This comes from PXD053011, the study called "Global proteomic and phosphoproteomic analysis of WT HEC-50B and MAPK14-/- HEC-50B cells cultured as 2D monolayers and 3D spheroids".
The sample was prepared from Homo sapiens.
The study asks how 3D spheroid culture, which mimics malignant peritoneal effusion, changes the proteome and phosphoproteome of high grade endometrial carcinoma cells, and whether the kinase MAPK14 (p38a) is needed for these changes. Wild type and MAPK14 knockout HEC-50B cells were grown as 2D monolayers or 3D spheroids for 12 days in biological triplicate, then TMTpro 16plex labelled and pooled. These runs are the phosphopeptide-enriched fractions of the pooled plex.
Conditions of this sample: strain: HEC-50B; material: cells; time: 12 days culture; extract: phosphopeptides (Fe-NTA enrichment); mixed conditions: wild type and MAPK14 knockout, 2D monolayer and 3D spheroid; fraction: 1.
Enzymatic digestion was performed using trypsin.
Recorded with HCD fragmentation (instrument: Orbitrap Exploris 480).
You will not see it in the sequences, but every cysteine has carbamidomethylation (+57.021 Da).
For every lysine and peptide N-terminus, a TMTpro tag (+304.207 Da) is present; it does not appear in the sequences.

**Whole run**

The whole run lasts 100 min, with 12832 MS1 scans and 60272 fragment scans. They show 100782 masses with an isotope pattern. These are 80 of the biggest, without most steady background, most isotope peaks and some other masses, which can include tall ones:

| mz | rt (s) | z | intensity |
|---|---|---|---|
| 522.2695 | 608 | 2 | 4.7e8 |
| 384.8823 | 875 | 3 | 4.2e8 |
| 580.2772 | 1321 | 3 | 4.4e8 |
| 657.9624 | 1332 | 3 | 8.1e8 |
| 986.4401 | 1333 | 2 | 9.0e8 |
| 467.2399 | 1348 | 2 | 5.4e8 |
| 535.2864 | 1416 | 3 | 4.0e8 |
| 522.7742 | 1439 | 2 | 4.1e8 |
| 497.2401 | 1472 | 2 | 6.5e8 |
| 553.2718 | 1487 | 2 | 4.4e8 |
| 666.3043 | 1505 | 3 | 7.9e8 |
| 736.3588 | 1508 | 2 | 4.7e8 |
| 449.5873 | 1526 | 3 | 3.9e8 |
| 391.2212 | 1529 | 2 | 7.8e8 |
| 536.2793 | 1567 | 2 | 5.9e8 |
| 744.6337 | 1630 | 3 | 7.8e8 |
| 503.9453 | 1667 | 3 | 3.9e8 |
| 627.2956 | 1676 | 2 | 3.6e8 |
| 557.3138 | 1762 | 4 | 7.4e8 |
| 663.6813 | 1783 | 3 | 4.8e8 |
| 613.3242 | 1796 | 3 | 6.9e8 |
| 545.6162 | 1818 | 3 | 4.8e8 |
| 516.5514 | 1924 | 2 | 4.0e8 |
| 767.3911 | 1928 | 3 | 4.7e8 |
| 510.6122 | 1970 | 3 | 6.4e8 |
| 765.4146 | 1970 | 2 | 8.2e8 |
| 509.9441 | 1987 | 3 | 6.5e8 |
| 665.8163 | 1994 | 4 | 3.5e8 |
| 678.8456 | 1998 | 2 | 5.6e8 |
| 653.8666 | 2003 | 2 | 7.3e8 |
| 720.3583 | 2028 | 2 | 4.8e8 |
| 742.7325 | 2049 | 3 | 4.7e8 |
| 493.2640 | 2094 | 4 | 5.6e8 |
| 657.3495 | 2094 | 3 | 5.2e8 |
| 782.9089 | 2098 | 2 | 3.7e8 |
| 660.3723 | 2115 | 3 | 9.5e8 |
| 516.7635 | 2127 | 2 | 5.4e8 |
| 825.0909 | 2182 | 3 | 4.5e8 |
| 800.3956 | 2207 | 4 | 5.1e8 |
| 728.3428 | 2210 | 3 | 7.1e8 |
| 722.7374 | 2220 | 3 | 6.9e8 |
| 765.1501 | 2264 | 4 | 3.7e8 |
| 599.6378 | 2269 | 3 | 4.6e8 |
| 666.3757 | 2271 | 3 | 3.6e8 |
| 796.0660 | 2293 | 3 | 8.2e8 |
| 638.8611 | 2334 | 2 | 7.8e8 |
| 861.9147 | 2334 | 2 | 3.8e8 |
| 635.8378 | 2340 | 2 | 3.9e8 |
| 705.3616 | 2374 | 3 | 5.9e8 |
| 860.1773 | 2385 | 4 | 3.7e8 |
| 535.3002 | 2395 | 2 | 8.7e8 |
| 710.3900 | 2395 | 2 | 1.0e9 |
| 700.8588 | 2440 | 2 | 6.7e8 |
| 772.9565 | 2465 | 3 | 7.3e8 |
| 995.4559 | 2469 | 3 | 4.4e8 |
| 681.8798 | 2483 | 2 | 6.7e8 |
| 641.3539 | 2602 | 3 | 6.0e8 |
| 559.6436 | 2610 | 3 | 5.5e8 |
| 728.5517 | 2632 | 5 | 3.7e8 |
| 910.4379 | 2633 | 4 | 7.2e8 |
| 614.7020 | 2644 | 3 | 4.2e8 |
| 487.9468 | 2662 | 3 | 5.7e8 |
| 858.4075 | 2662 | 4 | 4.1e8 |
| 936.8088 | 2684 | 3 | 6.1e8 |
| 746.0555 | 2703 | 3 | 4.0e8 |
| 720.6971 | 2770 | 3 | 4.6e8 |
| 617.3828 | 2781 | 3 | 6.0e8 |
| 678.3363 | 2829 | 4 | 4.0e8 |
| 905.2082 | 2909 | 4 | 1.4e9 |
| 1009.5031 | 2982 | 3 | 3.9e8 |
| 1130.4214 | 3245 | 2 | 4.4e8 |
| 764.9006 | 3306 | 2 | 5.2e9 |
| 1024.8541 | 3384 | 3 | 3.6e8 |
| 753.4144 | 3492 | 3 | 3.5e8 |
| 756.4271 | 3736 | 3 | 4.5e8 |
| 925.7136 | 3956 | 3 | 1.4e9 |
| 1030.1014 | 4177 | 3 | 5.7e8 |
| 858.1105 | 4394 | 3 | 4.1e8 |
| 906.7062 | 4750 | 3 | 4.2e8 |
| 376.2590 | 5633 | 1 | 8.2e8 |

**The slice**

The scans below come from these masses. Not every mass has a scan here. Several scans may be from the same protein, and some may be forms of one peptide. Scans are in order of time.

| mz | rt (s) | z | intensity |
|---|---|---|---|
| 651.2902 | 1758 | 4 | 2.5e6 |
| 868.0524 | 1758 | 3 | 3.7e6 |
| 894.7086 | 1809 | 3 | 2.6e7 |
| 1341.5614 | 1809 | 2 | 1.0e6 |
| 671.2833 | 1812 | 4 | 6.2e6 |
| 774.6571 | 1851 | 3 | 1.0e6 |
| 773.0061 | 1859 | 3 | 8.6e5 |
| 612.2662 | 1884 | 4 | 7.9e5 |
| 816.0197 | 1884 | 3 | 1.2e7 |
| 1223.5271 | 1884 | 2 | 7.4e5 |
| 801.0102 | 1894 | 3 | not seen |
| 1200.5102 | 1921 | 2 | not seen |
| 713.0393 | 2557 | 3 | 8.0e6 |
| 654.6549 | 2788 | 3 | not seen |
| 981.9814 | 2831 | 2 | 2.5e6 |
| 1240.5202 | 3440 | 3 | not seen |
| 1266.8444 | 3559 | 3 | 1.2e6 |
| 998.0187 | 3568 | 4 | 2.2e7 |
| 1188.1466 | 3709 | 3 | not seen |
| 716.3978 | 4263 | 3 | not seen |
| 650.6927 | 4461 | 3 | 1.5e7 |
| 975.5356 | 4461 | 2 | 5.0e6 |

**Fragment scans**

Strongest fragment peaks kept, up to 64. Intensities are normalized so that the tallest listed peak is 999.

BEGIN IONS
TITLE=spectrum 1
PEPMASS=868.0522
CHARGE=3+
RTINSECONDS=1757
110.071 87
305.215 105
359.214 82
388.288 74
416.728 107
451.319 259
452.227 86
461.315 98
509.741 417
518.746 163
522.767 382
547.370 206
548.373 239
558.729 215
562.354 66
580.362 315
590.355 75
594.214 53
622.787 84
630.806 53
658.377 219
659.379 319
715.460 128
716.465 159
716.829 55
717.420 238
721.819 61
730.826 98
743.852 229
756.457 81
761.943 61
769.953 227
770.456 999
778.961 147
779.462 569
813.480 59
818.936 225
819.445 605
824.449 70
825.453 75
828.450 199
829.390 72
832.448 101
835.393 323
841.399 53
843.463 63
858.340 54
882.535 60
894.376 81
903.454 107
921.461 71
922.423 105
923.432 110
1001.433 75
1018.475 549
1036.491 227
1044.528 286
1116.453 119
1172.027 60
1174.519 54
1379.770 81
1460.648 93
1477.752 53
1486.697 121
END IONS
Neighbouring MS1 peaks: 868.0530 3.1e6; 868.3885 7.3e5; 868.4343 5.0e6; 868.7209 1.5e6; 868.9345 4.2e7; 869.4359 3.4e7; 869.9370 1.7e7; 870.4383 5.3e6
Peak annotations: {"110.07": "Imm-H", "305.22": "intact tag", "359.21": "y3^2", "416.73": "y4^2", "451.32": "y1", "452.23": "b5-H3PO4^2", "461.32": "b1", "509.74": "b6-H3PO4^2", "522.77": "y6^2", "558.73": "b6^2", "562.35": "y2-H2O", "580.36": "y2", "590.36": "b2", "594.21": "PDDHE internal", "622.79": "b8-H3PO4^2", "630.81": "y8^2", "659.38": "b3-H3PO4", "717.42": "y3", "730.83": "b10-H3PO4^2", "743.85": "y10^2", "832.45": "y4", "835.39": "precursor-H3PO4^3", "894.38": "b13-H3PO4^2", "903.45": "b5-H3PO4", "1001.43": "b5", "1018.48": "b6-H3PO4", "1044.53": "y6", "1116.45": "b6", "1460.65": "b10-H3PO4", "1486.70": "y10"}
Peptide: RES(ph)EDDPESEPDDHEK, 99%
Source protein: Intron Large complex component GCFC2 (GCFC2, P16383)

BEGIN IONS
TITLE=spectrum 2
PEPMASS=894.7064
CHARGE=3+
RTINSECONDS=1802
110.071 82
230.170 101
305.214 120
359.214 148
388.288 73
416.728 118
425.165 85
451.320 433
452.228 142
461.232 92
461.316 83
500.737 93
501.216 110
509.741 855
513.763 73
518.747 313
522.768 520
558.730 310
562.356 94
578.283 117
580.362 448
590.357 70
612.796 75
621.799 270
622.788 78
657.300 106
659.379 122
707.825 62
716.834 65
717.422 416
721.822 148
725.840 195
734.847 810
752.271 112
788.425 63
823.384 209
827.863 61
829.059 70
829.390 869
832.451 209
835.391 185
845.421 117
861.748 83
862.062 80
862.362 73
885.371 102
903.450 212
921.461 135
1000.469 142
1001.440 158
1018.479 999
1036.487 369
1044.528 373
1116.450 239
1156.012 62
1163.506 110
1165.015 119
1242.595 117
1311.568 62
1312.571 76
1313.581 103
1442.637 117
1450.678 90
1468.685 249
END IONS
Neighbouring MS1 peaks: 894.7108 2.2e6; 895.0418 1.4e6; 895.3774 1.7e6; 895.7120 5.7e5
Relative to scan 1, the neutral mass is about 79.96 Da heavier. The peaks in common include that scan's y1, y2, y3, y3^2, y4, y4^2, y6 and y6^2.
Peak annotations: {"110.07": "Imm-H", "305.21": "intact tag", "359.21": "y3^2", "416.73": "y4^2", "451.32": "y1", "452.23": "b5-H3PO4^2", "461.32": "b1", "501.22": "b5^2", "509.74": "b6-H3PO4^2", "513.76": "y6-H2O^2", "522.77": "y6^2", "558.73": "b6^2", "578.28": "y7-H2O^2", "580.36": "y2", "590.36": "b2", "621.80": "y8-H3PO4^2", "622.79": "b8-H3PO4^2", "659.38": "b3-H3PO4", "717.42": "y3", "734.85": "y10-H3PO4^2", "788.43": "b4-H3PO4", "832.45": "y4", "903.45": "b5-H3PO4", "1018.48": "b6-H3PO4", "1044.53": "y6", "1116.45": "b6", "1242.60": "y8-H3PO4", "1468.69": "y10-H3PO4"}
Peptide: RES(ph)EDDPES(ph)EPDDHEK, 99%
Source protein: Intron Large complex component GCFC2 (GCFC2, P16383)

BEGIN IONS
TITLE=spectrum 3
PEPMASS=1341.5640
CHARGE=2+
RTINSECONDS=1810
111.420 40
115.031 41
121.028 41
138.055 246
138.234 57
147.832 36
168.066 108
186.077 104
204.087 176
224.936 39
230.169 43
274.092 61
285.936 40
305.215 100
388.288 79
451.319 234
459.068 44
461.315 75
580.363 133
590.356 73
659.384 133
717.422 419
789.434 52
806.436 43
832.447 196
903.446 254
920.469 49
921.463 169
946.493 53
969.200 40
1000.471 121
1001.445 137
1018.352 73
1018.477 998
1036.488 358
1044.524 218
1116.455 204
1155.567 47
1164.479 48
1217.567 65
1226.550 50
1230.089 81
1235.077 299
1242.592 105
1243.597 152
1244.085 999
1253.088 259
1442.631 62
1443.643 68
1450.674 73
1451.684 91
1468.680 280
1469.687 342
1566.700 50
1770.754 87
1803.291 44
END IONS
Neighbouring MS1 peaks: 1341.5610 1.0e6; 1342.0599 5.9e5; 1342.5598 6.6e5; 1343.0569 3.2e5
Same neutral mass as scan 2, at another charge and at about the same time. Recurring here: that scan's b1, b2, b6, y1, y2, y3, y4 and y6.
Peak annotations: {"305.22": "intact tag", "451.32": "y1", "461.32": "b1", "580.36": "y2", "590.36": "b2", "659.38": "b3-H3PO4", "717.42": "y3", "832.45": "y4", "903.45": "b5-H3PO4", "1018.48": "b6-H3PO4", "1044.52": "y6", "1116.46": "b6", "1155.57": "y7-H2O", "1242.59": "y8-H3PO4", "1243.60": "y8-H3PO4+i", "1468.68": "y10-H3PO4", "1469.69": "y10-H3PO4+i"}
Peptide: RES(ph)EDDPES(ph)EPDDHEK, 99%
Source protein: Intron Large complex component GCFC2 (GCFC2, P16383)

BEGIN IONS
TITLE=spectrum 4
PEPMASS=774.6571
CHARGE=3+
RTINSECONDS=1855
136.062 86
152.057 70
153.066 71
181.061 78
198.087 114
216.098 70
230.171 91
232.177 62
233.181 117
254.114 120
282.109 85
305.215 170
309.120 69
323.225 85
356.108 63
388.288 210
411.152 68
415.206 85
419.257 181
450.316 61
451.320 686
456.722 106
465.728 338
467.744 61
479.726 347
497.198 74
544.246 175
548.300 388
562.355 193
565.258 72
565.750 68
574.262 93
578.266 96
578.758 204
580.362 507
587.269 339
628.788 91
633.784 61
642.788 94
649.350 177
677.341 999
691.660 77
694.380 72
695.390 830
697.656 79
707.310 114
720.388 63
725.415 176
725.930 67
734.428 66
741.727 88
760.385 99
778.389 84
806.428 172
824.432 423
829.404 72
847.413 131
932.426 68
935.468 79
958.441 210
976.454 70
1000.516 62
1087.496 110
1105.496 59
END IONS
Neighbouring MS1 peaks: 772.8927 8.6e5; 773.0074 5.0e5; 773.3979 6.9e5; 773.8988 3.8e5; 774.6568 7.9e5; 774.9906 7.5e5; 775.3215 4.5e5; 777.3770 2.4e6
Peak annotations: {"305.22": "intact tag", "419.26": "b1", "451.32": "y1", "467.74": "y5-H2O^2", "548.30": "b2", "562.36": "y2-H2O", "580.36": "y2", "649.35": "a3", "677.34": "b3", "695.39": "y3", "760.39": "b4-H2O", "778.39": "b4", "806.43": "y4-H2O", "824.43": "y4", "847.41": "b5-H3PO4", "935.47": "y5-NH3", "976.45": "b6-H3PO4", "1105.50": "b7-H3PO4"}
Peptide: NEETS(ph)EES(ph)QEDEK, 95%
Source protein: Intron Large complex component GCFC2 (GCFC2, P16383)

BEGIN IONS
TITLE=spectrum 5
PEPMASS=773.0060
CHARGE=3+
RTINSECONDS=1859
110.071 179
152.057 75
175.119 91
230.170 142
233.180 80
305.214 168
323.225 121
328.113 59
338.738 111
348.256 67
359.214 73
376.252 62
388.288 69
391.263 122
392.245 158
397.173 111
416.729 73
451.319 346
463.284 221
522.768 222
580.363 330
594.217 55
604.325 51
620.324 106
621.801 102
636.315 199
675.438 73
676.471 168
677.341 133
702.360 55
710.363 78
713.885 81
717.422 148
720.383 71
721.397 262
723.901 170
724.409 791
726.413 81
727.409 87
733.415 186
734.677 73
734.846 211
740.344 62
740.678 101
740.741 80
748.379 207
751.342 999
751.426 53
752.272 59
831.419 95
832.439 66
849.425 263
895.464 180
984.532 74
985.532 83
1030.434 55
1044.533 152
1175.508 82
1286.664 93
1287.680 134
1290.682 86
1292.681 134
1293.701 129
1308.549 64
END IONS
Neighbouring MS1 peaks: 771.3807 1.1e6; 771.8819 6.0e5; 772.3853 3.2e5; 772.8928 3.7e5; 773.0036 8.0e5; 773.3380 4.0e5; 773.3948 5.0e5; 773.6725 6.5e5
Against scan 1, the neutral mass is about 285.14 Da lighter. Recurring here: scan 1's y1, y2, y3, y3^2, y4^2, y6 and y6^2.
Peak annotations: {"110.07": "Imm-H", "305.21": "intact tag", "328.11": "DDP internal", "359.21": "y3^2", "392.25": "b1", "416.73": "y4^2", "451.32": "y1", "522.77": "y6^2", "580.36": "y2", "594.22": "PDDHE internal", "621.80": "y8-H3PO4^2", "636.32": "b3", "717.42": "y3", "734.85": "y10-H3PO4^2", "740.34": "precursor-H3PO4^3", "740.68": "precursor-H3PO4^3+i", "751.34": "b4", "1044.53": "y6", "1175.51": "b8-H3PO4"}
Peptide: SEDDPES(ph)EPDDHEK, 99%
Source protein: Intron Large complex component GCFC2 (GCFC2, P16383)

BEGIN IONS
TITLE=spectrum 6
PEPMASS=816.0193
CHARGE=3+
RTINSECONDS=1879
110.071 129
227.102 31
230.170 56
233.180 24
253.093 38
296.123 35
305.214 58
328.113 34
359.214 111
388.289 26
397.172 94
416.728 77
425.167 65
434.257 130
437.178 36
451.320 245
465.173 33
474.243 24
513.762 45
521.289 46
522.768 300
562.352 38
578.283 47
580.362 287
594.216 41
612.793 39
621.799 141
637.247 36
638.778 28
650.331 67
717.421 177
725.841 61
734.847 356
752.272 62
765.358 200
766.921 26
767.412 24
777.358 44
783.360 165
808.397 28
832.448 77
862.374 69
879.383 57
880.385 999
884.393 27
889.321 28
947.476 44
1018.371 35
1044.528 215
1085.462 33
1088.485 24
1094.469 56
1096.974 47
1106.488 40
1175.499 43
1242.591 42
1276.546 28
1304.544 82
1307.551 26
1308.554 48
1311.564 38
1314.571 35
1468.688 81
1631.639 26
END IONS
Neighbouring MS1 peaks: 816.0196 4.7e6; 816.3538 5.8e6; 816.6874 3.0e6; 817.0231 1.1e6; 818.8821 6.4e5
Against scan 5, this peptide measures about 129.04 Da heavier. Shared peaks include that scan's y1, y2, y3, y3^2, y4^2, y6 and y6^2. Moved by the same mass: scan 5's b1 to 521.29 (b2 here), b3 to 765.36 (b4 here), b4 to 880.39 (b5 here).
Peak annotations: {"110.07": "Imm-H", "227.10": "PE internal", "253.09": "DH internal", "305.21": "intact tag", "328.11": "DDP internal", "359.21": "y3^2", "416.73": "y4^2", "434.26": "b1", "451.32": "y1", "465.17": "PDDH internal", "474.24": "y5^2", "513.76": "y6-H2O^2", "521.29": "b2", "522.77": "y6^2", "562.35": "y2-H2O", "578.28": "y7-H2O^2", "580.36": "y2", "594.22": "PDDHE internal", "621.80": "y8-H3PO4^2", "650.33": "b3", "717.42": "y3", "734.85": "y10-H3PO4^2", "765.36": "b4", "783.36": "precursor-H3PO4^3", "832.45": "y4", "862.37": "b5-H2O", "880.39": "b5", "947.48": "y5", "1044.53": "y6", "1106.49": "b7", "1175.50": "b8-H3PO4", "1242.59": "y8-H3PO4", "1304.54": "b9-H3PO4", "1468.69": "y10-H3PO4", "1631.64": "b12-H3PO4"}
Peptide: ESEDDPES(ph)EPDDHEK, 99%
Source protein: Intron Large complex component GCFC2 (GCFC2, P16383)

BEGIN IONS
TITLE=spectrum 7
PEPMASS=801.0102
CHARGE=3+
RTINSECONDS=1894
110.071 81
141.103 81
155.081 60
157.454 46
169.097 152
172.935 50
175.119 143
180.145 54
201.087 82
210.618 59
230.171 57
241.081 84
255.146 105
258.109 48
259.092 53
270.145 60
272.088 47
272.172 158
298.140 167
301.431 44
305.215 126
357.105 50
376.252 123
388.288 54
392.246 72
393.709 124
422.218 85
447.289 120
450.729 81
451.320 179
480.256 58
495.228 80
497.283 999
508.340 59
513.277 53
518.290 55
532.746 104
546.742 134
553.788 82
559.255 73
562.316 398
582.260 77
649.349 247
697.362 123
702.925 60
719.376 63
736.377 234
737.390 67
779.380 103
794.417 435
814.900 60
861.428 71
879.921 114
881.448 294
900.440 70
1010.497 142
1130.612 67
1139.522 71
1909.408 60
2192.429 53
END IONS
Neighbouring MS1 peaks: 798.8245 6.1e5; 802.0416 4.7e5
Peak annotations: {"141.10": "PA-CO internal", "155.08": "PG internal", "169.10": "PA internal", "175.12": "y1", "201.09": "AE internal", "241.08": "EE-H2O internal", "255.15": "y2-NH3", "258.11": "GAE internal", "259.09": "EE internal", "272.17": "y2", "298.14": "PAE internal", "305.22": "intact tag", "376.25": "b1", "447.29": "b2", "480.26": "y5-NH3", "497.28": "y5", "562.32": "b3", "649.35": "b4", "697.36": "y7", "736.38": "b5", "794.42": "y8", "881.45": "y9", "1010.50": "y10", "1139.52": "y11"}
Peptide: AADSSDS(ph)DGAEESPAEPGAPR as its M+1 isotope, 90%; or AADSS(ph)DSDGAEESPAEPGAPR as its M+1 isotope, 5%
Source protein: Intron Large complex component GCFC2 (GCFC2, P16383)

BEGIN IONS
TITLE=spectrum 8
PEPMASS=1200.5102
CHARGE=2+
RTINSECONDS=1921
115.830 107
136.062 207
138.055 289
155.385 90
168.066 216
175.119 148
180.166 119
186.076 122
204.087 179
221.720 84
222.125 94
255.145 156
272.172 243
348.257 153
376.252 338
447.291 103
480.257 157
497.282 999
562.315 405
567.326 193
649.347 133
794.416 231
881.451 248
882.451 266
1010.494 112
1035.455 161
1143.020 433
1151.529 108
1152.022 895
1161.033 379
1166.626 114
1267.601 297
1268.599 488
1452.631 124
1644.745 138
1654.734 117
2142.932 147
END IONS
Peak annotations: {"175.12": "y1", "255.15": "y2-NH3", "272.17": "y2", "348.26": "a1", "376.25": "b1", "447.29": "b2", "480.26": "y5-NH3", "497.28": "y5", "562.32": "b3", "649.35": "b4", "794.42": "y8", "881.45": "y9", "882.45": "y9+i", "1010.49": "y10", "1035.46": "b8-H3PO4", "1151.53": "precursor-H3PO4^2", "1267.60": "y13", "1452.63": "y15-NH3"}
Peptide: AADSS(ph)DSDGAEESPAEPGAPR, 75%; or AADSSDS(ph)DGAEESPAEPGAPR, 20%
Source protein: Intron Large complex component GCFC2 (GCFC2, P16383)

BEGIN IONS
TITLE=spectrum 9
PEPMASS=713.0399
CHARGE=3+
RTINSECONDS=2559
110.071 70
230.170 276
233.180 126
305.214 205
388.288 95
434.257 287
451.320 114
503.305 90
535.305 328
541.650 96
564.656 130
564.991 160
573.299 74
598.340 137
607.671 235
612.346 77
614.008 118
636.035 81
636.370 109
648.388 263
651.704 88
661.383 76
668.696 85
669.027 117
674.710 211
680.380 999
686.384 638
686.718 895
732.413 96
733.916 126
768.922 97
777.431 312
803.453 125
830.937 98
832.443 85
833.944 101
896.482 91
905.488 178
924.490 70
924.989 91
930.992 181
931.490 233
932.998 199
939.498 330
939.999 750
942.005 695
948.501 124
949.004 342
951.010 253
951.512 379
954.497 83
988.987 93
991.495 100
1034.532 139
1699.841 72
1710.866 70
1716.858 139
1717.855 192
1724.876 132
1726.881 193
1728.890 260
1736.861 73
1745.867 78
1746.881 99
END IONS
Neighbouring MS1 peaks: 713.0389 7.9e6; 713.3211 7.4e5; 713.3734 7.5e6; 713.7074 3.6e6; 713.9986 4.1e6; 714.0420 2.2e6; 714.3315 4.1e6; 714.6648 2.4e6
Peak annotations: {"305.21": "intact tag", "434.26": "b1", "503.31": "y6-H3PO4^2", "535.31": "b2", "573.30": "y5-H3PO4", "648.39": "b3", "680.38": "precursor-H3PO4^3", "733.92": "b7^2", "777.43": "b4", "803.45": "b8-NH3^2", "905.49": "b5", "1034.53": "b6"}
Peptide: ETIEQEKRS(ph)EIS, 65%; or ETIEQEKRSEIS(ph), 30%
Source protein: Thymosin beta-10 (TMSB10, P63313)

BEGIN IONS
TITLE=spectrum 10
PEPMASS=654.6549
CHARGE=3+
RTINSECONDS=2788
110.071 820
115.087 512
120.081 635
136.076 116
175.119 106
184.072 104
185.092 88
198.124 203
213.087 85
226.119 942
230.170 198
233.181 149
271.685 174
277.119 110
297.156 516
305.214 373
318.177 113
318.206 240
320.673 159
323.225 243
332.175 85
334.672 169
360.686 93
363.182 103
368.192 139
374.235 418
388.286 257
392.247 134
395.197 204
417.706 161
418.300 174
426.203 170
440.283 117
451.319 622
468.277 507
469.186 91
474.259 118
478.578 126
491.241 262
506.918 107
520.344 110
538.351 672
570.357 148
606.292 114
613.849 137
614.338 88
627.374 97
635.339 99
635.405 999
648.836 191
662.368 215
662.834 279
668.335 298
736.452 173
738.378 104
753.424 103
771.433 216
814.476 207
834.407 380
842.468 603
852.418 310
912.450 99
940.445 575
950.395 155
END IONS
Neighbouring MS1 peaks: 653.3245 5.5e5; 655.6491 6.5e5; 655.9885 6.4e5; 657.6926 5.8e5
Peak annotations: {"120.08": "Imm-F", "136.08": "Imm-Y", "305.21": "intact tag", "318.21": "y3^2", "440.28": "a1", "451.32": "y1", "468.28": "b1", "520.34": "y2-H2O", "538.35": "y2", "635.41": "y3", "736.45": "y4", "738.38": "b5-H3PO4", "852.42": "b6-H3PO4", "950.40": "b6"}
Peptide: YSS(ph)GGNFETPSK, 65%; or YS(ph)SGGNFETPSK, 35%
Source protein: Occludin (OCLN, Q16625)

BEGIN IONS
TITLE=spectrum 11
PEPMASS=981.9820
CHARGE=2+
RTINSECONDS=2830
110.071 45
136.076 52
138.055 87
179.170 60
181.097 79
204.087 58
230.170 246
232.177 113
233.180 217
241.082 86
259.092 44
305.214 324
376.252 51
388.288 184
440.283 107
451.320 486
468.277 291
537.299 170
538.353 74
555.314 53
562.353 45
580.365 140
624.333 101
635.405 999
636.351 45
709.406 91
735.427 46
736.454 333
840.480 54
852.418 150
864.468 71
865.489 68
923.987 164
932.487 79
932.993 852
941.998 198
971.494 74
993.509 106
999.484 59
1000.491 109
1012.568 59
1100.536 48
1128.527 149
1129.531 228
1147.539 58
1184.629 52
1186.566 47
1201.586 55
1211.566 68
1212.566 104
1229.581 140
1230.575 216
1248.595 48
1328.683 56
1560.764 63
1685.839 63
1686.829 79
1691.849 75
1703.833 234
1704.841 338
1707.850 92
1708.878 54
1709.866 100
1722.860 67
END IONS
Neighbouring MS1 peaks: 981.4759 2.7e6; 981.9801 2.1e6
Peak annotations: {"136.08": "Imm-Y", "305.21": "intact tag", "440.28": "a1", "451.32": "y1", "468.28": "b1", "537.30": "b2-H2O", "538.35": "y2", "555.31": "b2", "624.33": "b3-H3PO4", "635.41": "y3", "736.45": "y4", "852.42": "b6-H3PO4", "865.49": "y5", "932.49": "precursor-H3PO4^2", "932.99": "precursor-H3PO4^2+i", "999.48": "b7-H3PO4", "1000.49": "b7-H3PO4+i", "1012.57": "y6", "1128.53": "b8-H3PO4", "1129.53": "b8-H3PO4+i", "1229.58": "b9-H3PO4", "1230.58": "b9-H3PO4+i"}
Peptide: YSS(ph)GGNFETPSK as its M+1 isotope, 85%; or YS(ph)SGGNFETPSK as its M+1 isotope, 15%
Source protein: Occludin (OCLN, Q16625)

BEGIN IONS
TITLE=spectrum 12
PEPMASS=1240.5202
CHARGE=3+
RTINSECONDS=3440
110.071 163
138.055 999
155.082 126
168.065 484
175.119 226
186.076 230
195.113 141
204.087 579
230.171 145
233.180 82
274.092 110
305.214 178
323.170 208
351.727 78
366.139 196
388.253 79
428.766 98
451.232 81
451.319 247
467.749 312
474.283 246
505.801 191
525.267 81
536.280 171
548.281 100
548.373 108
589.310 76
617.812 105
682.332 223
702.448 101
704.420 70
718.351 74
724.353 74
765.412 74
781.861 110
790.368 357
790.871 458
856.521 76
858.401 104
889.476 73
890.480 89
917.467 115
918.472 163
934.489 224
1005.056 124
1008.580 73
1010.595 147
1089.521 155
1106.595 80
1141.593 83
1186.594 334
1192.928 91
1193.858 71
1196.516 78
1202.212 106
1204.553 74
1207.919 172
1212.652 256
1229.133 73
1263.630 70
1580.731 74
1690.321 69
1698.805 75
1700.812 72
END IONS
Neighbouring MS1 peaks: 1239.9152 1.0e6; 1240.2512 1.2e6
Peak annotations: {"110.07": "Imm-H", "175.12": "y1", "305.21": "intact tag", "467.75": "b5^2", "474.28": "y3", "536.28": "b6^2", "589.31": "y4", "617.81": "b7^2", "682.33": "b8^2", "718.35": "y5", "781.86": "b10-NH3^2", "790.37": "b10^2", "790.87": "b10^2+i", "917.47": "b5-NH3", "918.47": "b5-NH3+i", "934.49": "b5", "1089.52": "y8", "1204.55": "y9"}
Peptide: RTEQDHYETDYTTGGES(ph)CDELEEDWIR as its M+1 isotope, 30%; or RTEQDHYETDY(ph)TTGGESCDELEEDWIR as its M+1 isotope, 30%; or RTEQDHYETDYTT(ph)GGESCDELEEDWIR as its M+1 isotope, 15%; or RTEQDHYETDYT(ph)TGGESCDELEEDWIR as its M+1 isotope, 10%
Source protein: Occludin (OCLN, Q16625)

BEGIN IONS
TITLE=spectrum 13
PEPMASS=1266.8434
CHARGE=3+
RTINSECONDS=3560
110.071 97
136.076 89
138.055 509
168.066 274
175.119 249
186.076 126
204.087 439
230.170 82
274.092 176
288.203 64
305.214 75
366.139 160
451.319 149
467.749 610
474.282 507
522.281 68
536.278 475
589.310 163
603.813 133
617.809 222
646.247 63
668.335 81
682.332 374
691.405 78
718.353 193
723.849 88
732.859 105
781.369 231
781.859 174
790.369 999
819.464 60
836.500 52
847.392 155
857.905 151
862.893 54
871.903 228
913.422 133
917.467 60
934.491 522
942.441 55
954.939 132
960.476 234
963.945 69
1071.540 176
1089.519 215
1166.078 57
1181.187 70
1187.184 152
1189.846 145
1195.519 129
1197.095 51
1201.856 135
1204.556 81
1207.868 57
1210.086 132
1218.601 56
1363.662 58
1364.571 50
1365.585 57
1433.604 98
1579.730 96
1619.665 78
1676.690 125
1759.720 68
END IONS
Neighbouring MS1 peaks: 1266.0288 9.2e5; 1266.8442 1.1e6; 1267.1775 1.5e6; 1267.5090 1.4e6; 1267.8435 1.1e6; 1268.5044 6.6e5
Peak annotations: {"110.07": "Imm-H", "136.08": "Imm-Y", "175.12": "y1", "288.20": "y2", "305.21": "intact tag", "467.75": "b5^2", "474.28": "y3", "536.28": "b6^2", "589.31": "y4", "617.81": "b7^2", "682.33": "b8^2", "691.41": "b3", "718.35": "y5", "723.85": "b9-H2O^2", "732.86": "b9^2", "781.37": "b10-H2O^2", "781.86": "b10-NH3^2", "790.37": "b10^2", "819.46": "b4", "847.39": "y6", "862.89": "b11-H2O^2", "871.90": "b11^2", "913.42": "b12-H3PO4^2", "917.47": "b5-NH3", "934.49": "b5", "960.48": "y7", "963.95": "b13-H3PO4^2", "1071.54": "b6", "1089.52": "y8", "1204.56": "y9", "1363.66": "b8", "1364.57": "y10", "1365.59": "y10+i", "1433.60": "y11-H3PO4", "1579.73": "b10", "1619.67": "y13-H3PO4", "1676.69": "y14-H3PO4"}
Peptide: RTEQDHYETDYT(ph)TGGES(ph)CDELEEDWIR, 85%; or RTEQDHYETDYTT(ph)GGES(ph)CDELEEDWIR, 10%
Source protein: Occludin (OCLN, Q16625)

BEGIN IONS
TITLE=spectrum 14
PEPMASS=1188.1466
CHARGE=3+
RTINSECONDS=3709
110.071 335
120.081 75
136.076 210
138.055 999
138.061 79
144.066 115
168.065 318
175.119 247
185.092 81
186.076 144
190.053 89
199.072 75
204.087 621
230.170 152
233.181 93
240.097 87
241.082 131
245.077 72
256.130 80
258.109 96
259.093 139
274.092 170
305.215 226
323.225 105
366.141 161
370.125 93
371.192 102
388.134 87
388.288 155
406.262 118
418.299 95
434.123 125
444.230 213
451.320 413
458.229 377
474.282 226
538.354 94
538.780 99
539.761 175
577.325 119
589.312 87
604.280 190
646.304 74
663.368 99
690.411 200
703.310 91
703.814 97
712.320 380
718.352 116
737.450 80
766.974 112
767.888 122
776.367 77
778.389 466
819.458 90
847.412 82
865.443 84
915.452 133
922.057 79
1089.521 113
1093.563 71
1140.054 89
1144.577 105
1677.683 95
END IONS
Against scan 13, this peptide measures about 236.09 Da lighter. Shared peaks include that scan's y1, y3, y4, y5 and y8.
Peak annotations: {"110.07": "Imm-H", "136.08": "Imm-Y", "175.12": "y1", "305.22": "intact tag", "406.26": "b1", "458.23": "b5^2", "474.28": "y3", "539.76": "b6^2", "589.31": "y4", "604.28": "b7^2", "663.37": "b3", "703.31": "b9-H2O^2", "703.81": "b9-H2O^2+i", "712.32": "b9^2", "718.35": "y5", "778.39": "b4", "915.45": "b5", "1089.52": "y8", "1677.68": "y14-NH3"}
Peptide: TEQDHYETDY(ph)TTGGESCDELEEDWIR, 60%; or TEQDHYETDYTTGGES(ph)CDELEEDWIR, 10%; or TEQDHYETDYTT(ph)GGESCDELEEDWIR, 5%; or TEQDHYETDYT(ph)TGGESCDELEEDWIR, 5%
Source protein: Occludin (OCLN, Q16625)

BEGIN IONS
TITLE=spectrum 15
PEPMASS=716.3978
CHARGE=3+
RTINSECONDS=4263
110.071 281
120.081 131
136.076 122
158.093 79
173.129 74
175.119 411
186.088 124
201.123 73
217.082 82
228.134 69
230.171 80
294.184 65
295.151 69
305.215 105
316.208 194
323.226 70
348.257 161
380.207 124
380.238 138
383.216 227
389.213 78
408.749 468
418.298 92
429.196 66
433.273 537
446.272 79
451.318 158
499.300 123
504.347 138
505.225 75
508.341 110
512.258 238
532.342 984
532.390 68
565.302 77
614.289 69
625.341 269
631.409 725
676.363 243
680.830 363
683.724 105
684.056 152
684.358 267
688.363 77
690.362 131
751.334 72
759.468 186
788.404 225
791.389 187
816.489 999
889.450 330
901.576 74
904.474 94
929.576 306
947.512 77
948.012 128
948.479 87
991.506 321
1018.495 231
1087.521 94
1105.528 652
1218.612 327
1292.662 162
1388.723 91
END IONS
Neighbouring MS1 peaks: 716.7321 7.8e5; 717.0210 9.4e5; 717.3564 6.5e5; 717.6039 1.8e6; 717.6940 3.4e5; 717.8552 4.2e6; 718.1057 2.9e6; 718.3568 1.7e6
Peak annotations: {"110.07": "Imm-H", "136.08": "Imm-Y", "158.09": "y1-NH3", "173.13": "LS-CO internal", "175.12": "y1", "186.09": "QG internal", "201.12": "LS internal", "217.08": "SE internal", "228.13": "VQ internal", "295.15": "y2-NH3", "305.22": "intact tag", "383.22": "y3", "433.27": "b1", "504.35": "a2", "512.26": "y4", "532.34": "b2", "625.34": "y5", "631.41": "b3", "759.47": "b4", "788.40": "y6", "816.49": "b5", "889.45": "y7", "901.58": "a6", "929.58": "b6", "1018.50": "y8", "1087.52": "y9-H2O", "1105.53": "y9", "1218.61": "y10", "1388.72": "y12"}
Peptide: QVVQGLLSETYLEAHR, 99%
Source protein: DNA replication licensing factor MCM7 (MCM7, P33993)

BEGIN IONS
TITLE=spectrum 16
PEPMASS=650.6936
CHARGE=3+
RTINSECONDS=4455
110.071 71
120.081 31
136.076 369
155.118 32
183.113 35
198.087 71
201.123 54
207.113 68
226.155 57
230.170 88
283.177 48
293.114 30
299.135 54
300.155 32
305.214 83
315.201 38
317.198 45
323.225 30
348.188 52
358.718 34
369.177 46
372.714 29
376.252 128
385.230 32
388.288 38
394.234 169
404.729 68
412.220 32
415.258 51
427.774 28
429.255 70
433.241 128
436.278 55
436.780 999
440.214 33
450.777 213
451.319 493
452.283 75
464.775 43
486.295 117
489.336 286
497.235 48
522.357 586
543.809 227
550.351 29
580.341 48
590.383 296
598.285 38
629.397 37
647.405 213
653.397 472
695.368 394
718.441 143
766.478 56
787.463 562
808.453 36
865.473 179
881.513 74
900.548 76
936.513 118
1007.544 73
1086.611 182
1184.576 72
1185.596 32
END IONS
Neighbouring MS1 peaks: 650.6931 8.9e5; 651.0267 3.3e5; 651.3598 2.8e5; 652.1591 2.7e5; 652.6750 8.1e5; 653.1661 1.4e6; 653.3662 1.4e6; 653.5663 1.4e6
Peak annotations: {"300.16": "LAD internal", "305.21": "intact tag", "376.25": "b1", "451.32": "y1", "489.34": "b2", "522.36": "y2", "590.38": "b3", "629.40": "b4-H2O", "647.41": "b4", "653.40": "y3", "718.44": "b5", "766.48": "y4", "787.46": "b6-H3PO4", "881.51": "y5", "900.55": "b7-H3PO4", "1086.61": "b9-H3PO4", "1184.58": "b9"}
Peptide: AITGAS(ph)LADIMAK, 99%
Source protein: Large ribosomal subunit protein eL24 (RPL24, P83731)

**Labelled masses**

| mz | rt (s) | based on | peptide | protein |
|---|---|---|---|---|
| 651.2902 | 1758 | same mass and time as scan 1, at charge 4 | RES(ph)EDDPESEPDDHEK | GCFC2 |
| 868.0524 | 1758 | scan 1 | RES(ph)EDDPESEPDDHEK | GCFC2 |
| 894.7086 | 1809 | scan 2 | RES(ph)EDDPES(ph)EPDDHEK | GCFC2 |
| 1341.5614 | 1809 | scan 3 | RES(ph)EDDPES(ph)EPDDHEK | GCFC2 |
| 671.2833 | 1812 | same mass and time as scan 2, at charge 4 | RES(ph)EDDPES(ph)EPDDHEK | GCFC2 |
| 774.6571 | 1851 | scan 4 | NEETS(ph)EES(ph)QEDEK | GCFC2 |
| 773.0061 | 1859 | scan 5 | SEDDPES(ph)EPDDHEK | GCFC2 |
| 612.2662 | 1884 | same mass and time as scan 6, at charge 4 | ESEDDPES(ph)EPDDHEK | GCFC2 |
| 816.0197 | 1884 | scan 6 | ESEDDPES(ph)EPDDHEK | GCFC2 |
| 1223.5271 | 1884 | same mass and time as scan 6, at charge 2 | ESEDDPES(ph)EPDDHEK | GCFC2 |
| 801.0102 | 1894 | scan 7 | AADSSDS(ph)DGAEESPAEPGAPR as its M+1 isotope (site uncertain) | GCFC2 |
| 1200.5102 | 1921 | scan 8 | AADSS(ph)DSDGAEESPAEPGAPR (site uncertain) | GCFC2 |
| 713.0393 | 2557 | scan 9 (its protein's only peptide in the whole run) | ETIEQEKRS(ph)EIS (site uncertain) | TMSB10 (rests on one peptide) |
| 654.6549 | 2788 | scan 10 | YSS(ph)GGNFETPSK (site uncertain) | OCLN |
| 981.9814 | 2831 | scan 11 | YSS(ph)GGNFETPSK as its M+1 isotope (site uncertain) | OCLN |
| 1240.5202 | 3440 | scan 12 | RTEQDHYETDYTTGGES(ph)CDELEEDWIR as its M+1 isotope (site uncertain) | OCLN |
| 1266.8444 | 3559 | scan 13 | RTEQDHYETDYT(ph)TGGES(ph)CDELEEDWIR (site uncertain) | OCLN |
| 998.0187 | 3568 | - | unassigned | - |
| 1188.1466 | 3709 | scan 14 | TEQDHYETDY(ph)TTGGESCDELEEDWIR (site uncertain) | OCLN |
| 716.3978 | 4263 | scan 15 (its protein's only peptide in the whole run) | QVVQGLLSETYLEAHR | MCM7 (rests on one peptide) |
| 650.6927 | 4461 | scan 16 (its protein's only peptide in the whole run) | AITGAS(ph)LADIMAK | RPL24 (rests on one peptide) |
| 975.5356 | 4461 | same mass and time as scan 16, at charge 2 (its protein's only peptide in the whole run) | AITGAS(ph)LADIMAK | RPL24 (rests on one peptide) |

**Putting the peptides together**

- Scans 1, 2, 3, 4, 5, 6, 7 and 8: 5 peptides of Intron Large complex component GCFC2 (GCFC2, P16383). These scans cover residues 13-33, 172-187 and 210-222 of its 781 residues.
- Scans 10, 11, 12, 13 and 14: 3 peptides of Occludin (OCLN, Q16625). These scans cover residues 368-379 and 392-418 of its 522 residues.